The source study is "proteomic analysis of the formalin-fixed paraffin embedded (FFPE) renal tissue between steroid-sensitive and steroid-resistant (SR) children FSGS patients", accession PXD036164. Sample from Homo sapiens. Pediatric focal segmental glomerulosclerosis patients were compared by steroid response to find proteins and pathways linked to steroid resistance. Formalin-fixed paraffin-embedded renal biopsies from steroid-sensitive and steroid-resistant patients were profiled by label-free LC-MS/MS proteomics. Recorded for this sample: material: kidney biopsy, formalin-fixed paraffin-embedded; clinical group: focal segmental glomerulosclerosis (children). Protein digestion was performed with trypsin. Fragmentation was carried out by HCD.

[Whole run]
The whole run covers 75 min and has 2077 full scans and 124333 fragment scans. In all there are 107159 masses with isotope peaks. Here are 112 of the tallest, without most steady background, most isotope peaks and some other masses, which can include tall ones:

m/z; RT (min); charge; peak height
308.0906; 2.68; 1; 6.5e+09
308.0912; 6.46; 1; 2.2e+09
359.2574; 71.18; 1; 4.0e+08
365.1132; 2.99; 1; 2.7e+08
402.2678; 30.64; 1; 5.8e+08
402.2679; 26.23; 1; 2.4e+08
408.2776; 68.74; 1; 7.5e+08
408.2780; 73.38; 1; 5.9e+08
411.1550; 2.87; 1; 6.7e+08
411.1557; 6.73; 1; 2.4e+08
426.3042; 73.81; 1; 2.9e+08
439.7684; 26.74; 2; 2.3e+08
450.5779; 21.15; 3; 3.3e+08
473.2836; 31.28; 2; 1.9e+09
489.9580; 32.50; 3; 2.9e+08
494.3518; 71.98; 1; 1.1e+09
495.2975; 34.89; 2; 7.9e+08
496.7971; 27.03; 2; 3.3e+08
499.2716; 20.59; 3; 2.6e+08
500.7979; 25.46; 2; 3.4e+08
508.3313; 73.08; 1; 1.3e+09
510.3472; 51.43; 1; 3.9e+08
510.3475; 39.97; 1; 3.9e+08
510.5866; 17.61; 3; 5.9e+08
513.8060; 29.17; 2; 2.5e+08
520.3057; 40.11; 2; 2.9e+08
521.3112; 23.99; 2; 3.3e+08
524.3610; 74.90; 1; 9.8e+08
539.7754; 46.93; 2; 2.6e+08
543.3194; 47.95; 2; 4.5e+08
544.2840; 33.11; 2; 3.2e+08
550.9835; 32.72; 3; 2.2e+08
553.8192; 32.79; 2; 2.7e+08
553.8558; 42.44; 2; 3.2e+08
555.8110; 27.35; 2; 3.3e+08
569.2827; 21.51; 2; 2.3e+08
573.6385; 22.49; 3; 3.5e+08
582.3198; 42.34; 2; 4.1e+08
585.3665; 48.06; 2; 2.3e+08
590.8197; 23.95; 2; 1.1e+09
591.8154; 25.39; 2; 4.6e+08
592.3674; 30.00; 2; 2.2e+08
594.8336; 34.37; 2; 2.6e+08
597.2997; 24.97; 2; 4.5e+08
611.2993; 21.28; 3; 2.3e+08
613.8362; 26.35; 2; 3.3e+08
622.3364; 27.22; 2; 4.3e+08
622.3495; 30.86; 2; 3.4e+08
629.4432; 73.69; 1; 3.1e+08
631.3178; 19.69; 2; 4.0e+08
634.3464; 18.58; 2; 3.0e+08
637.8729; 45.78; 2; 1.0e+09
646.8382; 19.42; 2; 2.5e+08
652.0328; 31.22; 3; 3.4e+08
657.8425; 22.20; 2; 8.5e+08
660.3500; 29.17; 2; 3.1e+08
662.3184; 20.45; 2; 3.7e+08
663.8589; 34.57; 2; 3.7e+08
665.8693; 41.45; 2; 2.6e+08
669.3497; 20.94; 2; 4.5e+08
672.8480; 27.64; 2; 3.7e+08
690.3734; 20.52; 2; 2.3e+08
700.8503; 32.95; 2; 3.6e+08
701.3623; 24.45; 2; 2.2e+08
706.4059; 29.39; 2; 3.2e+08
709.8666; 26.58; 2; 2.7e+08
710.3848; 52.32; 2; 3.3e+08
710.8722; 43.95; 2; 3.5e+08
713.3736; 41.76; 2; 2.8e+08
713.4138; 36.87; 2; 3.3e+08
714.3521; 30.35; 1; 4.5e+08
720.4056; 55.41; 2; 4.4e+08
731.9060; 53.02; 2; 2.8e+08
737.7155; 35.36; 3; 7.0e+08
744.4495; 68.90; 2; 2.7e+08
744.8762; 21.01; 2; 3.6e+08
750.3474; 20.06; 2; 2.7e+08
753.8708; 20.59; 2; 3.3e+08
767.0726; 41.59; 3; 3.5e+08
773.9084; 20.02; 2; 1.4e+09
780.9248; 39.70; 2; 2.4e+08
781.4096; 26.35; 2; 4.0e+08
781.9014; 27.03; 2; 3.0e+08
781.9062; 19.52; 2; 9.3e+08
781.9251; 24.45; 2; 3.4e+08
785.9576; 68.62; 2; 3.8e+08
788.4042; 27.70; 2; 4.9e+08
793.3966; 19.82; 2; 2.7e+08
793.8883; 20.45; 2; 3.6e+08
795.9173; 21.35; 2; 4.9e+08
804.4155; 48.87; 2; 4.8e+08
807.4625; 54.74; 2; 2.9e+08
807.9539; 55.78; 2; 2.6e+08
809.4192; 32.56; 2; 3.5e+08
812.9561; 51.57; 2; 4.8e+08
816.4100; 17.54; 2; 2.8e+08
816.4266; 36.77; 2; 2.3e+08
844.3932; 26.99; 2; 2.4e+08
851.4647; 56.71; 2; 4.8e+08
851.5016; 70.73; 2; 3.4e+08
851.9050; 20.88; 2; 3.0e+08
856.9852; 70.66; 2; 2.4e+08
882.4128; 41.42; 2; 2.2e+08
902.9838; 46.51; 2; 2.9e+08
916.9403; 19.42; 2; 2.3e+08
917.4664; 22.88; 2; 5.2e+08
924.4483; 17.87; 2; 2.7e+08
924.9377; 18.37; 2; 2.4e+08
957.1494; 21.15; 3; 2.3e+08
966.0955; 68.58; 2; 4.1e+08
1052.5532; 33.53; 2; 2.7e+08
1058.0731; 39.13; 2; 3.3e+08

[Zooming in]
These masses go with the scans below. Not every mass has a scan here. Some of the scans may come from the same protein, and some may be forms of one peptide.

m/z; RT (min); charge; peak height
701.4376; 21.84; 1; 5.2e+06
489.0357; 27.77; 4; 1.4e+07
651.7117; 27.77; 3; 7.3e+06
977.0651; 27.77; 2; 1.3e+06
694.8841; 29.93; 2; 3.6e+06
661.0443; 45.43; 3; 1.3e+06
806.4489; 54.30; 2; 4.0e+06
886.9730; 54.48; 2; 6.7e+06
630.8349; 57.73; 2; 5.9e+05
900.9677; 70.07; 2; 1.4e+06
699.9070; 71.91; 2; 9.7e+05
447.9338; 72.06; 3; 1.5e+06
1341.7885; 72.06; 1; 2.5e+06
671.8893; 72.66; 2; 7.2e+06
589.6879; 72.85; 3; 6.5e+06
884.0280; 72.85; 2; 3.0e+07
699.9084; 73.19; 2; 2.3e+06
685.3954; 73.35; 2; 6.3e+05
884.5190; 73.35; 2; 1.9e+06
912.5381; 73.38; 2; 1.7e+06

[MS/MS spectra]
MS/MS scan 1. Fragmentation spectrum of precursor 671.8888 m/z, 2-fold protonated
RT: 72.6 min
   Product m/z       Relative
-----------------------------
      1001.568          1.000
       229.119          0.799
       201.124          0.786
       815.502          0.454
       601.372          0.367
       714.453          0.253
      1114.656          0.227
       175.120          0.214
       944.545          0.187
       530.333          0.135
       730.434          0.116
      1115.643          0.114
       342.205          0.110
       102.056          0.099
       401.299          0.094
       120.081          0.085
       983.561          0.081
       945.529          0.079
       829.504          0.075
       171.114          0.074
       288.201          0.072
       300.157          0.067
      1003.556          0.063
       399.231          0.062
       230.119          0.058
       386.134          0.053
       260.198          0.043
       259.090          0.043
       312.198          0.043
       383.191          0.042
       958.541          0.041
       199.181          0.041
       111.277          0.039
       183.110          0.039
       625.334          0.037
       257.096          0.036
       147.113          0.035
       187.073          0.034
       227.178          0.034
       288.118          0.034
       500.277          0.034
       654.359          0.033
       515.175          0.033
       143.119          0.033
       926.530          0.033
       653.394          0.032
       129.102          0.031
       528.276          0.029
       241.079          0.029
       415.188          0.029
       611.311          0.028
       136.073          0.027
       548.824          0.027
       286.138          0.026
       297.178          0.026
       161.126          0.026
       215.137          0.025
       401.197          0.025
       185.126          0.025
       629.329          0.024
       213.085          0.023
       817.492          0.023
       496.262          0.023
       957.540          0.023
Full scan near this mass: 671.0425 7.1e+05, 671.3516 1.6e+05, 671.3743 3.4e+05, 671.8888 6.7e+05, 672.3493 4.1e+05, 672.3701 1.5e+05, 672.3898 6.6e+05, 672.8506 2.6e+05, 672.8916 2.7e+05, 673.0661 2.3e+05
Peptide call: DLLGETLAQ[Deamidated]LIR (almost certain, 98%)
Source protein: Glutathione hydrolase 5 proenzyme (GGT5, P36269)
Fragment assignments:
* 1001.568 = y9
* 229.119 = b2
* 201.124 = a2
* 815.502 = y7
* 601.372 = y5
* 714.453 = y6
* 1114.656 = y10
* 175.120 = y1
* 944.545 = y8
* 530.333 = y4
* 342.205 = b3
* 102.056 = immonium E
* 983.561 = y9-H2O
* 171.114 = LG internal
* 288.201 = y2
* 300.157 = LGE internal
* 399.231 = b4
* 199.181 = LL-CO internal
* 187.073 = GE internal
* 227.178 = LL internal
* 288.118 = GET internal
* 500.277 = a5
* 143.119 = LG-CO internal
* 926.530 = y8-H2O
* 528.276 = b5
* 611.311 = b6-H2O
* 548.824 = y10-H2O 2+

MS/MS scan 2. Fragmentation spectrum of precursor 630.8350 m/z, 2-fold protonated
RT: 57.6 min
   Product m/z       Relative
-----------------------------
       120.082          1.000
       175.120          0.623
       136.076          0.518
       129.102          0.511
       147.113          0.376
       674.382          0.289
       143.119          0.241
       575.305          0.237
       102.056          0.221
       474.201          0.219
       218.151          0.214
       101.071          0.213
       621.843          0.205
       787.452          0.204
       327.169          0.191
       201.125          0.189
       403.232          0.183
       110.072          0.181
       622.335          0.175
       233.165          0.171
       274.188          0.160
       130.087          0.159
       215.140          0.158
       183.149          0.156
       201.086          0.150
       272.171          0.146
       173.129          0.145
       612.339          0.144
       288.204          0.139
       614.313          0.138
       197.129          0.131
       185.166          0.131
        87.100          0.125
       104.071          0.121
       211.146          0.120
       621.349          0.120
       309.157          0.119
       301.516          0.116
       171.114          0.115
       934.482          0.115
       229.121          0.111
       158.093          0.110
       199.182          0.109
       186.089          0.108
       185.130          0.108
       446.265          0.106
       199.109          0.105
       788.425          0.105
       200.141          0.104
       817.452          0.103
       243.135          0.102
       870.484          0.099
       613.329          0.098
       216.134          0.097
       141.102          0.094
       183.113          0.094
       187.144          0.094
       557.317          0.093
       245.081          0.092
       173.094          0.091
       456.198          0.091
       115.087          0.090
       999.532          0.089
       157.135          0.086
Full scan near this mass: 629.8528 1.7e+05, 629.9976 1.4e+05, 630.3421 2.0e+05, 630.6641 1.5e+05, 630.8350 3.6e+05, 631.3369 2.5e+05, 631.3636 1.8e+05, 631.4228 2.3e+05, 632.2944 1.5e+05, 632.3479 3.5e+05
Peptide call: [Formyl]-LGQM[Oxidation]LVEDIAK (highly likely, 85%)
Source protein: Glutathione hydrolase 5 proenzyme (GGT5, P36269)
Fragment assignments:
* 129.102 = y1-H2O
* 147.113 = y1
* 674.382 = y6
* 575.305 = y5
* 102.056 = immonium E
* 474.201 = b4
* 218.151 = y2
* 101.071 = immonium Q
* 787.452 = y7
* 327.169 = b3
* 201.125 = y2-NH3
* 130.087 = y1-NH3
* 309.157 = b3-H2O
* 171.114 = a2
* 934.482 = y8
* 446.265 = y4
* 199.109 = b2
* 200.141 = y2-H2O
* 456.198 = b4-H2O

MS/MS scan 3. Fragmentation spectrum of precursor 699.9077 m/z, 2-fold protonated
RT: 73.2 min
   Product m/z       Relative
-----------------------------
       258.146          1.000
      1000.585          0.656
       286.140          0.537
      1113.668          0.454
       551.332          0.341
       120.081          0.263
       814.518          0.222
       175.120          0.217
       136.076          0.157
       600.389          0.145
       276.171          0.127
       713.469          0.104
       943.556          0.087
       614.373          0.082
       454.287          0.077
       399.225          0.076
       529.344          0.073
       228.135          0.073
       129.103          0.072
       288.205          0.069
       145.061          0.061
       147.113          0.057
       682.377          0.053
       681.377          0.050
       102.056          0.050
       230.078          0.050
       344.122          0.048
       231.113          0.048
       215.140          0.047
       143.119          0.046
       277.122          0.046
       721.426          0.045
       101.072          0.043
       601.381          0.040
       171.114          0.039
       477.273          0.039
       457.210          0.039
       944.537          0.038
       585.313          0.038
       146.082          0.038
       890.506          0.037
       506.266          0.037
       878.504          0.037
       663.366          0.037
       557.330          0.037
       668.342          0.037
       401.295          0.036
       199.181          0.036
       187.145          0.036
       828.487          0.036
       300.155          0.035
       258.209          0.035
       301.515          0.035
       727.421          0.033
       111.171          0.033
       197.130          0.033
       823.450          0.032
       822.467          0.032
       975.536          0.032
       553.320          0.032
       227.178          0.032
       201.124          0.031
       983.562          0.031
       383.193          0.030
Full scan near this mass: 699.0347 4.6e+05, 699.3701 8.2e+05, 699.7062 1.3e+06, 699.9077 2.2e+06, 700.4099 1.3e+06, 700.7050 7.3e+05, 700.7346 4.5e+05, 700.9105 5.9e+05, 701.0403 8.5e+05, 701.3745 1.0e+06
Against scan 1, the neutral mass is about 56.04 Da heavier. Recurring here: that scan's y1 and y2. Moved by the same mass: scan 1's y8 to 1000.585 (y9 here).
Peptide call: [Carbamidomethyl]-DLLGETLAQLIR (about even, 50%) or D[Carbamidomethyl]LLGETLAQLIR (less likely, 15%)
Positional isomers that this scan does not fully resolve.
Source protein: Glutathione hydrolase 5 proenzyme (GGT5, P36269), if the peptide is right
Fragment assignments (first sequence):
* 258.146 = a2
* 1000.585 = y9
* 286.140 = b2
* 1113.668 = y10
* 814.518 = y7
* 175.120 = y1
* 600.389 = y5
* 713.469 = y6
* 943.556 = y8
* 399.225 = b3
* 529.344 = y4
* 288.205 = y2
* 145.061 = a1
* 102.056 = immonium E
* 215.140 = TL internal
* 143.119 = LG-CO internal
* 101.072 = immonium Q
* 171.114 = LG internal
* 557.330 = y10 2+
* 401.295 = y3
* 199.181 = LL-CO internal
* 187.145 = TL-CO internal
* 300.155 = LGE internal
* 197.130 = TL-H2O internal
* 227.178 = LL internal
* 983.562 = y9-NH3

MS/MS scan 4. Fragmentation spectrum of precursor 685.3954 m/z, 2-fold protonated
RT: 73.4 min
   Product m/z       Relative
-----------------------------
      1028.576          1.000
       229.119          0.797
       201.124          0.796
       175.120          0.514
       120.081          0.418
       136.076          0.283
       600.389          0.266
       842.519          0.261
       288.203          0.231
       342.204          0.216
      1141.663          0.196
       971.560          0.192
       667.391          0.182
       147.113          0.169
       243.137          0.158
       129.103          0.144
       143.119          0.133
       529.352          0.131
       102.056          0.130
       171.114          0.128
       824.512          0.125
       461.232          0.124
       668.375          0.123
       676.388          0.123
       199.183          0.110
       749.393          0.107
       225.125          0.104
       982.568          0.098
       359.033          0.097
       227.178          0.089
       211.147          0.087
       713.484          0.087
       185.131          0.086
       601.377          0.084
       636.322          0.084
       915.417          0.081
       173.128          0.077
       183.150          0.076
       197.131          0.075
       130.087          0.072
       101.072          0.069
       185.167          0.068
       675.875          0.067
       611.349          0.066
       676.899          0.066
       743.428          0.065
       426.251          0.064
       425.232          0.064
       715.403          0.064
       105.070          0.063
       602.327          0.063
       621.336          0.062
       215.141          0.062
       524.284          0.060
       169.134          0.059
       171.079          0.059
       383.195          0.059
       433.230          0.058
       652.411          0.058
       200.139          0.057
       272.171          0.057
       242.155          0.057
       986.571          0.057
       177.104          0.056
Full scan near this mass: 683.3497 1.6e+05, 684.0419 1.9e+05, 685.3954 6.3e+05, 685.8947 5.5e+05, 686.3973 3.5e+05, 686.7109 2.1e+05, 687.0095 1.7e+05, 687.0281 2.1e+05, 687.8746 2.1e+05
Relative to scan 1, this peptide measures about 27.01 Da heavier. The peaks in common include that scan's b2, b3, y1 and y2. Moved by the same mass: scan 1's y7 to 842.519, y8 to 971.560, y9 to 1028.576, y10 to 1141.663.
Peptide call: DLLGET[Formyl]LAQLIR (highly likely, 90%)
Source protein: Glutathione hydrolase 5 proenzyme (GGT5, P36269)
Fragment assignments:
* 1028.576 = y9
* 229.119 = b2
* 201.124 = a2
* 175.120 = y1
* 600.389 = y5
* 842.519 = y7
* 288.203 = y2
* 342.204 = b3
* 1141.663 = y10
* 971.560 = y8
* 243.137 = T[Formyl]L internal
* 143.119 = LG-CO internal
* 529.352 = y4
* 102.056 = immonium E
* 171.114 = LG internal
* 824.512 = y7-H2O
* 676.388 = p-H2O 2+
* 199.183 = LL-CO internal
* 225.125 = T[Formyl]L-H2O internal
* 227.178 = LL internal
* 185.131 = LA internal
* 101.072 = immonium Q
* 215.141 = T[Formyl]L-CO internal

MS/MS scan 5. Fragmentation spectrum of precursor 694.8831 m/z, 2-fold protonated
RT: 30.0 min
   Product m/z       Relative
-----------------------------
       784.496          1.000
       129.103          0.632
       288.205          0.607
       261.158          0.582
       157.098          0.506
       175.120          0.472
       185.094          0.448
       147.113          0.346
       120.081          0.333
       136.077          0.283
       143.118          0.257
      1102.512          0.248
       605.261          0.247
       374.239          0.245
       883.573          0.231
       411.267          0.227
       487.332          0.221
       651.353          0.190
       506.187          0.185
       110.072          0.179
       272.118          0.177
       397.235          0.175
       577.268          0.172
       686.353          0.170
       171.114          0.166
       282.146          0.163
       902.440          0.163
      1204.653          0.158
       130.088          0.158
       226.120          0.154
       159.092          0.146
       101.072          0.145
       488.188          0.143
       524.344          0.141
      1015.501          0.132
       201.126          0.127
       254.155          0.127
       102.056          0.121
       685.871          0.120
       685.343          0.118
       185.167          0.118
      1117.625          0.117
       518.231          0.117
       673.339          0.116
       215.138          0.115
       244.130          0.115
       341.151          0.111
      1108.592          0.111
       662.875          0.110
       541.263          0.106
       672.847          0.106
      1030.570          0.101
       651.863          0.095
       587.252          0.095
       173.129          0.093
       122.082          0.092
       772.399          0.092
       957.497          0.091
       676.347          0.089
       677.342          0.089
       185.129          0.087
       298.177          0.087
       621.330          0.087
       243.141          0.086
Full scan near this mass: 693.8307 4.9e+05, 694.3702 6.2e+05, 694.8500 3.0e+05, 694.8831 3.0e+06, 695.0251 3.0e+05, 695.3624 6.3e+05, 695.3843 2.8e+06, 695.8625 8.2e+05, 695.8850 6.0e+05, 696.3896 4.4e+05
Peptide call: SPSSM[Oxidation]VPSILINK (almost certain, 99%)
Source protein: Glutathione hydrolase 5 proenzyme (GGT5, P36269)
Fragment assignments:
* 784.496 = y7
* 129.103 = y1-H2O
* 261.158 = y2
* 157.098 = a2
* 185.094 = b2
* 147.113 = y1
* 605.261 = b6
* 374.239 = y3
* 883.573 = y8
* 487.332 = y4
* 651.353 = y12 2+
* 506.187 = b5
* 577.268 = a6
* 686.353 = p-NH3 2+
* 902.440 = b9
* 1204.653 = y11
* 130.088 = y1-NH3
* 488.188 = b5-H2O
* 524.344 = PSILI internal
* 1015.501 = b10
* 201.126 = SI internal
* 685.871 = p-H2O 2+
* 1117.625 = y10
* 518.231 = PSSM[Oxidation]V internal
* 244.130 = a3
* 341.151 = b4-H2O
* 662.875 = p-CH4SO 2+
* 541.263 = b6-CH4SO
* 587.252 = b6-H2O
* 173.129 = SI-CO internal
* 298.177 = PSI internal

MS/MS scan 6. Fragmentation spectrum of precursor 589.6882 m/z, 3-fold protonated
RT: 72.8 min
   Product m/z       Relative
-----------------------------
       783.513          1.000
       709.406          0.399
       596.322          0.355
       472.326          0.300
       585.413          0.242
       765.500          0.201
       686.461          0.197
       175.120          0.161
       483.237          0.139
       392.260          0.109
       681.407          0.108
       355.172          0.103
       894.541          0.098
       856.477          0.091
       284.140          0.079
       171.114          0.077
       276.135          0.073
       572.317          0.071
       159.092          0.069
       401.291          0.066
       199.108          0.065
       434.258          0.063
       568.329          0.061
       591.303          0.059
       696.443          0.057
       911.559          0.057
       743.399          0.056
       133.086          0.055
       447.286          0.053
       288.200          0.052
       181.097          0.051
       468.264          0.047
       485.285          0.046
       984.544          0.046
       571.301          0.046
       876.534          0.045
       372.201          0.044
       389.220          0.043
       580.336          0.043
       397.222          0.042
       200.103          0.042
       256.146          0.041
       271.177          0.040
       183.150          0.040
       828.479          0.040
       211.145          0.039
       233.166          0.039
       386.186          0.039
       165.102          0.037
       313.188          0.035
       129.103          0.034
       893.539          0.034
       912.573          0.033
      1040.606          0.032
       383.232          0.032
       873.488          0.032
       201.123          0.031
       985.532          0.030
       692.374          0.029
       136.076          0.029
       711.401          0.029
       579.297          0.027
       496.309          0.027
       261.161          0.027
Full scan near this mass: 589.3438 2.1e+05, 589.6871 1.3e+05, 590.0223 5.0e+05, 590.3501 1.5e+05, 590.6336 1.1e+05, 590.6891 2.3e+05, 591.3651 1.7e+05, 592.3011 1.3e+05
Peptide call: LPWAQLFQPTIALLR (almost certain, 99%)
Source protein: Glutathione hydrolase 5 proenzyme (GGT5, P36269)
Fragment assignments:
* 783.513 = y7
* 709.406 = b6
* 596.322 = b5
* 472.326 = y4
* 585.413 = y5
* 765.500 = y7-H2O
* 686.461 = y6
* 175.120 = y1
* 483.237 = PWAQ internal
* 392.260 = y7 2+
* 681.407 = a6
* 894.541 = y8-NH3
* 856.477 = b7
* 284.140 = PW internal
* 171.114 = PT-CO internal
* 276.135 = FQ internal
* 159.092 = immonium W
* 401.291 = y3
* 199.108 = PT internal
* 568.329 = a5
* 447.286 = y8-H2O 2+
* 288.200 = y2
* 181.097 = PT-H2O internal
* 468.264 = b4
* 984.544 = b8
* 389.220 = QLF internal
* 397.222 = b3
* 200.103 = AQ internal
* 256.146 = PW-CO internal
* 271.177 = y2-NH3
* 183.150 = a2
* 828.479 = a7
* 211.145 = b2
* 233.166 = LF-CO internal
* 386.186 = WAQ internal
* 313.188 = AQL internal
* 383.232 = PTIA internal
* 692.374 = b6-NH3
* 579.297 = b5-NH3
* 261.161 = LF internal

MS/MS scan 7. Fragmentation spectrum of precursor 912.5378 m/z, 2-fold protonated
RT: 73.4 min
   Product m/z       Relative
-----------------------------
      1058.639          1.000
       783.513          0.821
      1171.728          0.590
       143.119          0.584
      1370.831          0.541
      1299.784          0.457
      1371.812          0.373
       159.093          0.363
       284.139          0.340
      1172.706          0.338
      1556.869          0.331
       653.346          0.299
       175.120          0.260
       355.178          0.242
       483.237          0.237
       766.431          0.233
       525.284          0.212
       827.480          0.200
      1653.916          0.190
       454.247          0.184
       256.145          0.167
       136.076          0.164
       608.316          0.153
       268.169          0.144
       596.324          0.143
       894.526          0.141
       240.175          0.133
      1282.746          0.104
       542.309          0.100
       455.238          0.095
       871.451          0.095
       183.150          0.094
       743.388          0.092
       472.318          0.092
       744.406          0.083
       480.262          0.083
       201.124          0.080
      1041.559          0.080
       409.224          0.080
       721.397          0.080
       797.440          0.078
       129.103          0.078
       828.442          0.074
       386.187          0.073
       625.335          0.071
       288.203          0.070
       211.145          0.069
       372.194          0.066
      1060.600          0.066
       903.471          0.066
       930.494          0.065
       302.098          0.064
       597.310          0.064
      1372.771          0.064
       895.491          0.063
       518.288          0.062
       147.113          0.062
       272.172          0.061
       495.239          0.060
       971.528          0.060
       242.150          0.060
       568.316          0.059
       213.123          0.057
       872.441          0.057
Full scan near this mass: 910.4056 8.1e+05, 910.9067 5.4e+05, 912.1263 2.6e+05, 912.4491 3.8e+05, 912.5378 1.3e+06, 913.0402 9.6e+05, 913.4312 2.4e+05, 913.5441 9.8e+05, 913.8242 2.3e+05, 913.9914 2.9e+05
Against scan 6, this peptide measures about 57.02 Da heavier. Shared peaks include that scan's y1, y2, y4 and y7. Shifted by that mass: that scan's b2 to 268.169, b3 to 454.247, b4 to 525.284, b5 to 653.346, b6 to 766.431.
Peptide call: [Carbamidomethyl]-LPWAQLFQPTIALLR (highly likely, 85%)
Source protein: Glutathione hydrolase 5 proenzyme (GGT5, P36269)
Fragment assignments:
* 1058.639 = y9
* 783.513 = y7
* 1171.728 = y10
* 143.119 = a1
* 1370.831 = y12
* 1299.784 = y11
* 159.093 = immonium W
* 284.139 = PW internal
* 1556.869 = y13
* 653.346 = b5
* 175.120 = y1
* 355.178 = PWA internal
* 483.237 = PWAQ internal
* 766.431 = b6
* 525.284 = b4
* 827.480 = y14 2+
* 454.247 = b3
* 256.145 = PW-CO internal
* 268.169 = b2
* 596.324 = PWAQL internal
* 894.526 = y8-NH3
* 240.175 = a2
* 1282.746 = y11-NH3
* 743.388 = PWAQLF internal
* 472.318 = y4
* 1041.559 = b8
* 386.187 = WAQ internal
* 288.203 = y2
* 895.491 = b7-H2O
* 242.150 = QL internal

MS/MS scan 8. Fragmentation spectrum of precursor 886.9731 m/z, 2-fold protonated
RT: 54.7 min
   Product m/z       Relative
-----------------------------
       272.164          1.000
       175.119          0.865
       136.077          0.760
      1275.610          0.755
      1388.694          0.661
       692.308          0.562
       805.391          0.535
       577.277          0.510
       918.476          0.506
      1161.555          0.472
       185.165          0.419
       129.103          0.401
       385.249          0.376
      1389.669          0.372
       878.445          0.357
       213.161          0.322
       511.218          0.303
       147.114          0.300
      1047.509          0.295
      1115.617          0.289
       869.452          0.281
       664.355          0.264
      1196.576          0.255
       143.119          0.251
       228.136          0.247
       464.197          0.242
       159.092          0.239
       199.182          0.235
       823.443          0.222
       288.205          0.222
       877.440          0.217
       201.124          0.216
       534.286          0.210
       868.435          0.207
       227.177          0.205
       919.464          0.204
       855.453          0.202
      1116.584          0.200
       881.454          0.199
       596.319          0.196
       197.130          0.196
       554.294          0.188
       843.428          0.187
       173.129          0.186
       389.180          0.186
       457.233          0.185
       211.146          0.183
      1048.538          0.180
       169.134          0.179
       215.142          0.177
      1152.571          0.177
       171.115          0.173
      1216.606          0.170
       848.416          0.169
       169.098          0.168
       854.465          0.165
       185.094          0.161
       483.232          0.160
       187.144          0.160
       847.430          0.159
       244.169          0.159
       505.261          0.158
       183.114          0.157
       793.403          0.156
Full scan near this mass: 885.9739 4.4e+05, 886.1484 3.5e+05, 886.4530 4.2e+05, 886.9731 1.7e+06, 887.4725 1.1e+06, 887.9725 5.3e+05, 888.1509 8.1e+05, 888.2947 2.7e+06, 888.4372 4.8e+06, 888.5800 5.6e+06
Peptide call: TGIILNNELLDLC[Carbamidomethyl]ER (almost certain, 98%)
Source protein: Glutathione hydrolase 5 proenzyme (GGT5, P36269)
Fragment assignments:
* 272.164 = b3
* 175.119 = y1
* 1275.610 = y10
* 1388.694 = y11
* 692.308 = y5
* 805.391 = y6
* 577.277 = y4
* 918.476 = y7
* 1161.555 = y9
* 385.249 = b4
* 878.445 = p-NH3 2+
* 1047.509 = y8
* 143.119 = GI-CO internal
* 228.136 = LN internal
* 464.197 = y3
* 199.182 = II-CO internal
* 227.177 = II internal
* 855.453 = b8
* 171.115 = GI internal
* 244.169 = a3

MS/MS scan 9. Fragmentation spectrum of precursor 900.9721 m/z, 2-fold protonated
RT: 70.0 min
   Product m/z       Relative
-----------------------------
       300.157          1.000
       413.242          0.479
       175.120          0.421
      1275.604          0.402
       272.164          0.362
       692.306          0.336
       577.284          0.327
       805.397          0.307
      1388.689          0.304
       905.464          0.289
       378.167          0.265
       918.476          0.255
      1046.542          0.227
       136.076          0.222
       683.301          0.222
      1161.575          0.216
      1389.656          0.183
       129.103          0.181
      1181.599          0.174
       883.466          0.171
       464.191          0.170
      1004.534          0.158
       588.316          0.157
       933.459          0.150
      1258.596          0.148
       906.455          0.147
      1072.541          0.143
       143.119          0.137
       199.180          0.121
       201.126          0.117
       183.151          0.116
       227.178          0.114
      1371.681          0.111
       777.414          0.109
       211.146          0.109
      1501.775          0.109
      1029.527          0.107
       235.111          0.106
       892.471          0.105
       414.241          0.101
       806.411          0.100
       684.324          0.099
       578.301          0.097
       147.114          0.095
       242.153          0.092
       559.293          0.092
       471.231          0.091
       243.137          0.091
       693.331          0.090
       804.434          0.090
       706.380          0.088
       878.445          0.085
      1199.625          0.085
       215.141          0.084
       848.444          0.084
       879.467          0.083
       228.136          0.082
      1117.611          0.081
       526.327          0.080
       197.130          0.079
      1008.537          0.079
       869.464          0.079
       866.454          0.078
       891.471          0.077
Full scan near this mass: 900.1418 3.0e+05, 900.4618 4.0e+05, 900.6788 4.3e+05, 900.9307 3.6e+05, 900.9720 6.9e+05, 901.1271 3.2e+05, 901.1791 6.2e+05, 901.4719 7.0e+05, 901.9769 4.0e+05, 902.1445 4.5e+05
Relative to scan 8, this peptide measures about 28.00 Da heavier. Recurring here: scan 8's y3, y4, y5, y6, y7, y9, y10 and y11. Shifted by that mass: that scan's b3 to 300.157, b4 to 413.242, b8 to 883.466.
Peptide call: [Formyl]-TGIILNNELLDLC[Carbamidomethyl]ER (highly likely, 85%)
Source protein: Glutathione hydrolase 5 proenzyme (GGT5, P36269)
Fragment assignments:
* 300.157 = b3
* 413.242 = b4
* 175.120 = y1
* 1275.604 = y10
* 272.164 = a3
* 692.306 = y5
* 577.284 = y4
* 805.397 = y6
* 1388.689 = y11
* 918.476 = y7
* 1161.575 = y9
* 883.466 = b8
* 464.191 = y3
* 199.180 = II-CO internal
* 227.178 = II internal
* 1501.775 = y12
* 243.137 = EL internal
* 215.141 = EL-CO internal
* 228.136 = LN internal
* 526.327 = b5

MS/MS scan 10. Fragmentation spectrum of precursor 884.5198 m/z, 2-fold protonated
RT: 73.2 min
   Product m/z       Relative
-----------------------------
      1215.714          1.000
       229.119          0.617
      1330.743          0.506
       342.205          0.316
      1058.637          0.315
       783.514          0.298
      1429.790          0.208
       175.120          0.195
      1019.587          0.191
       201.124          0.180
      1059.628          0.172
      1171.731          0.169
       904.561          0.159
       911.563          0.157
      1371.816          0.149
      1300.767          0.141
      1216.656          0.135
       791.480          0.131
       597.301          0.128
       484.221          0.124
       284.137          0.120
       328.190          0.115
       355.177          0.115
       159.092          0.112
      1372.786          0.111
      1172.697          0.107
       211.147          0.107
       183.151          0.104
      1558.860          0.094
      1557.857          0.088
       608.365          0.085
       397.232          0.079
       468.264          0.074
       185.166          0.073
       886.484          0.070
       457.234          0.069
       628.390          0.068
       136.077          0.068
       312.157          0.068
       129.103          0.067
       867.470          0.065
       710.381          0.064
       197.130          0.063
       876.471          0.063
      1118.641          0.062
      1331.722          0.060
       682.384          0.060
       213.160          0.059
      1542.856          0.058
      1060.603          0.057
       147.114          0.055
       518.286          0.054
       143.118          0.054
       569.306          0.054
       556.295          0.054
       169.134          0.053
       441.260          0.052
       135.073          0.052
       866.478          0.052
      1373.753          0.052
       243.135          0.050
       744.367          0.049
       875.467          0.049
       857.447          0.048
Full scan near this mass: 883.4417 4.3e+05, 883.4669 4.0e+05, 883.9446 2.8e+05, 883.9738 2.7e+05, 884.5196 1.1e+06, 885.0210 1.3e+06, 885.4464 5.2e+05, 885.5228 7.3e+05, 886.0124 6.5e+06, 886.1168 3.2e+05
Relative to scan 6, this peptide measures about 0.98 Da heavier. Shared peaks include scan 6's b2, b4, y1 and y7. Moved by the same mass: scan 6's b5 to 597.301, b6 to 710.381, b7 to 857.447.
Peptide call: LPWAQ[Deamidated]LFQPTIALLR (almost certain, 99%)
Source protein: Glutathione hydrolase 5 proenzyme (GGT5, P36269)
Fragment assignments:
* 1058.637 = y9
* 783.514 = y7
* 175.120 = y1
* 1171.731 = y10
* 911.563 = y8
* 1371.816 = y12
* 1300.767 = y11
* 597.301 = b5
* 484.221 = PWAQ[Deamidated] internal
* 355.177 = PWA internal
* 159.092 = immonium W
* 211.147 = b2
* 183.151 = a2
* 1558.860 = y13 13C
* 1557.857 = y13
* 468.264 = b4
* 710.381 = b6
* 569.306 = a5
* 857.447 = b7

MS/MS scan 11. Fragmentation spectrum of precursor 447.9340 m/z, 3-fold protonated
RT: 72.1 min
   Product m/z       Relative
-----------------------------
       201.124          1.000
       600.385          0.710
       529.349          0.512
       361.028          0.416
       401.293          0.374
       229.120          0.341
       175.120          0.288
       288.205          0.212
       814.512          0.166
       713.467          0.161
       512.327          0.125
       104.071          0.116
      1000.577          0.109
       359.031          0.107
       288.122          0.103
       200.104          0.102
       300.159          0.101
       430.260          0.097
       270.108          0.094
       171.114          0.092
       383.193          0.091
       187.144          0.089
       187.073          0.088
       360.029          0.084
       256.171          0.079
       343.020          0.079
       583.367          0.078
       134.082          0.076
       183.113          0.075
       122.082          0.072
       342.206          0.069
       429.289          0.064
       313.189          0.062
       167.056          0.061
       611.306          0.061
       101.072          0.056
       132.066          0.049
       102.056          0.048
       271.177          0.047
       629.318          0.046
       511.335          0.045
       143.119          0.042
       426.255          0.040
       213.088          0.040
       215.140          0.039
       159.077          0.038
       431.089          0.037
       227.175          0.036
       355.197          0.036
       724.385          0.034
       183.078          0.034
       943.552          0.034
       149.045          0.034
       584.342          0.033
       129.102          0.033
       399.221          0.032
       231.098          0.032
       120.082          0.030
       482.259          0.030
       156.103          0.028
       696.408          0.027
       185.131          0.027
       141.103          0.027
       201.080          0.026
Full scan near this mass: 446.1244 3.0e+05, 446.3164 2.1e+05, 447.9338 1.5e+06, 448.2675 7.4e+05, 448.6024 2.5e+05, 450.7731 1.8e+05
Relative to scan 1, the neutral mass is about 0.98 Da lighter. Shared peaks include scan 1's b2, b3, b4, y1 and y2. Shifted by that mass: that scan's y4 to 529.349, y5 to 600.385, y6 to 713.467, y7 to 814.512, y8 to 943.552.
Peptide call: DLLGETLAQLIR (almost certain, 99%)
Source protein: Glutathione hydrolase 5 proenzyme (GGT5, P36269)
Fragment assignments:
* 201.124 = a2
* 600.385 = y5
* 529.349 = y4
* 401.293 = y3
* 229.120 = b2
* 175.120 = y1
* 288.205 = y2
* 814.512 = y7
* 713.467 = y6
* 512.327 = y4-NH3
* 1000.577 = y9
* 288.122 = GET internal
* 200.104 = AQ internal
* 300.159 = LGE internal
* 270.108 = GET-H2O internal
* 171.114 = LG internal
* 187.144 = TL-CO internal
* 187.073 = GE internal
* 583.367 = y5-NH3
* 342.206 = b3
* 313.189 = LAQ internal
* 611.306 = b6-H2O
* 101.072 = immonium Q
* 102.056 = immonium E
* 271.177 = y2-NH3
* 629.318 = b6
* 511.335 = y4-H2O
* 143.119 = LG-CO internal
* 213.088 = ET-H2O internal
* 215.140 = TL internal
* 159.077 = GE-CO internal
* 227.175 = LL internal
* 724.385 = b7-H2O
* 943.552 = y8
* 399.221 = b4
* 231.098 = ET internal
* 185.131 = LA internal

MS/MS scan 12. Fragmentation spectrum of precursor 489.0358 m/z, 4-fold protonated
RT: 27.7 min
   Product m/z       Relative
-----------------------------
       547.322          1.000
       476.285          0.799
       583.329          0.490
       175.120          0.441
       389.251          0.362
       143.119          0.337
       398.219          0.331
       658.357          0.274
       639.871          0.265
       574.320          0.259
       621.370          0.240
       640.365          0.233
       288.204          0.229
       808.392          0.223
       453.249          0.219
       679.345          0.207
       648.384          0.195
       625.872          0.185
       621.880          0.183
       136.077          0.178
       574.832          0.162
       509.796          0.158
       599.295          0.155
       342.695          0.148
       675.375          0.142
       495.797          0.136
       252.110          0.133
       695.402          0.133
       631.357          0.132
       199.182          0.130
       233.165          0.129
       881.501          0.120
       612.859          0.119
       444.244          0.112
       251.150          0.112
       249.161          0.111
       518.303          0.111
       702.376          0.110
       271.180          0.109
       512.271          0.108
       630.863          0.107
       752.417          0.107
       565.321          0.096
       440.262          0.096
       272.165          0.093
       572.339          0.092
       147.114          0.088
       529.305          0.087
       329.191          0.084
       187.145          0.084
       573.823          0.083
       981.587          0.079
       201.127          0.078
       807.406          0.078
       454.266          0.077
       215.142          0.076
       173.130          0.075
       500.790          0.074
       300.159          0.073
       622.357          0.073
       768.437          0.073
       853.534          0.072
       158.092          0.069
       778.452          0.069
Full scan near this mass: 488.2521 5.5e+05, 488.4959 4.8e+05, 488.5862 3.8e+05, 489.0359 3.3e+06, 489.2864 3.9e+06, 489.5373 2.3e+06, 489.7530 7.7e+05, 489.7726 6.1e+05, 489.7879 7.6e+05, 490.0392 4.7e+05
Peptide call: FLHNSILRPSLQASTLR (almost certain, 99%)
Source protein: Glutathione hydrolase 5 proenzyme (GGT5, P36269)
Fragment assignments:
* 547.322 = y5
* 476.285 = y4
* 583.329 = b10 2+
* 175.120 = y1
* 389.251 = y3
* 398.219 = b3
* 658.357 = y6-NH3
* 639.871 = b11 2+
* 574.320 = b10-H2O 2+
* 621.370 = y11 2+
* 288.204 = y2
* 599.295 = b5
* 675.375 = y6
* 252.110 = HN internal
* 631.357 = b11-NH3 2+
* 233.165 = a2
* 612.859 = y11-NH3 2+
* 251.150 = LH internal
* 271.180 = y2-NH3
* 630.863 = b11-H2O 2+
* 529.305 = y5-H2O
* 329.191 = y6-H2O 2+
* 187.145 = TL-CO internal
* 215.142 = TL internal
* 158.092 = y1-NH3
* 778.452 = y14 2+

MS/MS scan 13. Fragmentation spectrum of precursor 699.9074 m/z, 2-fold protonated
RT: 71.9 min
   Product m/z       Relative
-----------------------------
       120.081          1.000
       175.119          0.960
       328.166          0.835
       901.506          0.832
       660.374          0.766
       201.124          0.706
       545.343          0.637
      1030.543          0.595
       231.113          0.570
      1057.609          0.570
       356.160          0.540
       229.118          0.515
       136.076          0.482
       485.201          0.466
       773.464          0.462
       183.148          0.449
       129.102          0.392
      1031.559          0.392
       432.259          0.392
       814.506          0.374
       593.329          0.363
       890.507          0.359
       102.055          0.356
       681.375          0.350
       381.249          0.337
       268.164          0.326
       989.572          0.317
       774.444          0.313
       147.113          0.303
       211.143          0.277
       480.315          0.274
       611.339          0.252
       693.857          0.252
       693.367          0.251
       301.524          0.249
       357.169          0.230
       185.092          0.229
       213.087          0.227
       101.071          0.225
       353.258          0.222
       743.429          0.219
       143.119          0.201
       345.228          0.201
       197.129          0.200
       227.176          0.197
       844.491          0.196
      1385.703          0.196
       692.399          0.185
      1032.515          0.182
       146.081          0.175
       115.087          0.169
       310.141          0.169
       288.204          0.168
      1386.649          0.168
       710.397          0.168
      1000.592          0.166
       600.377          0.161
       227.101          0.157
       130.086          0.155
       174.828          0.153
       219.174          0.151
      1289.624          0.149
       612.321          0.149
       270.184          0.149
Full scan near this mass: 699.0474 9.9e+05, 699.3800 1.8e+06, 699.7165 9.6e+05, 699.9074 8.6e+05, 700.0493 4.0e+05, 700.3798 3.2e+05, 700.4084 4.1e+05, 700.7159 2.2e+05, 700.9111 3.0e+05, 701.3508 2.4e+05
Against scan 11, this peptide measures about 57.02 Da heavier. Shared peaks include that scan's b2, y1, y2, y5 and y7. Moved by the same mass: scan 11's y8 to 1000.592, y9 to 1057.609.
Peptide call: DLLGE[Carbamidomethyl]TLAQLIR (highly likely, 90%)
Source protein: Glutathione hydrolase 5 proenzyme (GGT5, P36269)
Fragment assignments:
* 175.119 = y1
* 201.124 = a2
* 1057.609 = y9
* 229.118 = b2
* 814.506 = y7
* 101.071 = immonium Q
* 288.204 = y2
* 1000.592 = y8
* 600.377 = y5

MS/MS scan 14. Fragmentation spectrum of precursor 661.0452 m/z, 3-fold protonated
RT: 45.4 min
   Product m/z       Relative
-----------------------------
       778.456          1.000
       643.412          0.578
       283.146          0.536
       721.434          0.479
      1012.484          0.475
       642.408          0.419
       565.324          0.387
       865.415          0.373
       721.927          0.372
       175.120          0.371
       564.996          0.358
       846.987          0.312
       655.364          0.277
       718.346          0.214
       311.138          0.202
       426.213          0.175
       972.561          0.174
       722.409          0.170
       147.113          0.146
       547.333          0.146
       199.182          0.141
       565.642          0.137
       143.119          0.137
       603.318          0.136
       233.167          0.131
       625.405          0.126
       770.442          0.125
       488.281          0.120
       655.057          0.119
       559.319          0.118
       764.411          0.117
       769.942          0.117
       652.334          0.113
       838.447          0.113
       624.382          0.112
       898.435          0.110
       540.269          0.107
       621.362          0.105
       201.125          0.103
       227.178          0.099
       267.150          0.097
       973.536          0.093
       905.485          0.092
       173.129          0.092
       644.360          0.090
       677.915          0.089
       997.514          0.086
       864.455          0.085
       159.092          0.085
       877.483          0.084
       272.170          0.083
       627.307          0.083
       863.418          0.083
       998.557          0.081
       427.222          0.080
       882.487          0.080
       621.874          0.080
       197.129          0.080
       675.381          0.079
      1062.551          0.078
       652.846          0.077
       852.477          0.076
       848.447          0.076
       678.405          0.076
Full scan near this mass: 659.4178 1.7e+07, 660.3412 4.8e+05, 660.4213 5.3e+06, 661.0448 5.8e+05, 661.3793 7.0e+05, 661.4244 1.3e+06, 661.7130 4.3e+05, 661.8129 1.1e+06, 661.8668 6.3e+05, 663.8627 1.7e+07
Against scan 12, this peptide measures about 28.00 Da heavier. Shared peaks include scan 12's y1, y5, y6, y11 2+ and y14 2+. Shifted by that mass: scan 12's b3 to 426.213.
Peptide call: [Formyl]-FLHNSILRPSLQASTLR (more likely than not, 70%)
Source protein: Glutathione hydrolase 5 proenzyme (GGT5, P36269), if the peptide is right
Fragment assignments:
* 778.456 = y14 2+
* 721.434 = y13 2+
* 175.120 = y1
* 564.996 = y15 3+
* 846.987 = y15 2+
* 655.364 = p-NH3 3+
* 426.213 = b3
* 972.561 = y9
* 547.333 = y5
* 770.442 = y7-H2O
* 769.942 = y14-NH3 2+
* 838.447 = b15-H2O 2+
* 540.269 = b4
* 621.362 = y11 2+
* 677.915 = y12 2+
* 675.381 = y6

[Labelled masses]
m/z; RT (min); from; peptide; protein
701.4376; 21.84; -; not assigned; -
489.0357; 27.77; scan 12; FLHNSILRPSLQASTLR; GGT5
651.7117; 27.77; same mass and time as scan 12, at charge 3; FLHNSILRPSLQASTLR; GGT5
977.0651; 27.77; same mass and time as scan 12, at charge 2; FLHNSILRPSLQASTLR; GGT5
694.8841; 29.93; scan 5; SPSSM[Oxidation]VPSILINK; GGT5
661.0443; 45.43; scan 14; [Formyl]-FLHNSILRPSLQASTLR (uncertain); GGT5, if the peptide is right
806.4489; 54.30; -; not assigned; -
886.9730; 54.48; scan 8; TGIILNNELLDLC[Carbamidomethyl]ER; GGT5
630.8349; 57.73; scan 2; [Formyl]-LGQM[Oxidation]LVEDIAK; GGT5
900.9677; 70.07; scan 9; [Formyl]-TGIILNNELLDLC[Carbamidomethyl]ER; GGT5
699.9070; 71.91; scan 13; DLLGE[Carbamidomethyl]TLAQLIR; GGT5
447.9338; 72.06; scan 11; DLLGETLAQLIR; GGT5
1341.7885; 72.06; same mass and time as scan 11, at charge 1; DLLGETLAQLIR; GGT5
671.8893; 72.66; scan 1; DLLGETLAQ[Deamidated]LIR; GGT5
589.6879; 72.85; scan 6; LPWAQLFQPTIALLR; GGT5
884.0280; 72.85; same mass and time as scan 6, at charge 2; LPWAQLFQPTIALLR; GGT5
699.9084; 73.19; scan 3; [Carbamidomethyl]-DLLGETLAQLIR (uncertain); GGT5, if the peptide is right
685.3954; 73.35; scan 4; DLLGET[Formyl]LAQLIR; GGT5
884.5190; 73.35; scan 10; LPWAQ[Deamidated]LFQPTIALLR; GGT5
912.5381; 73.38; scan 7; [Carbamidomethyl]-LPWAQLFQPTIALLR; GGT5

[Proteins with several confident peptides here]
- Scans 1, 2, 4, 5, 6, 7, 8, 9, 10, 11, 12 and 13: 6 peptides of Glutathione hydrolase 5 proenzyme (GGT5, P36269). These scans cover residues 157-171, 183-199, 240-250, 351-362, 420-434 and 467-479 of its 586 residues. Scans 3 and 14 may belong here too.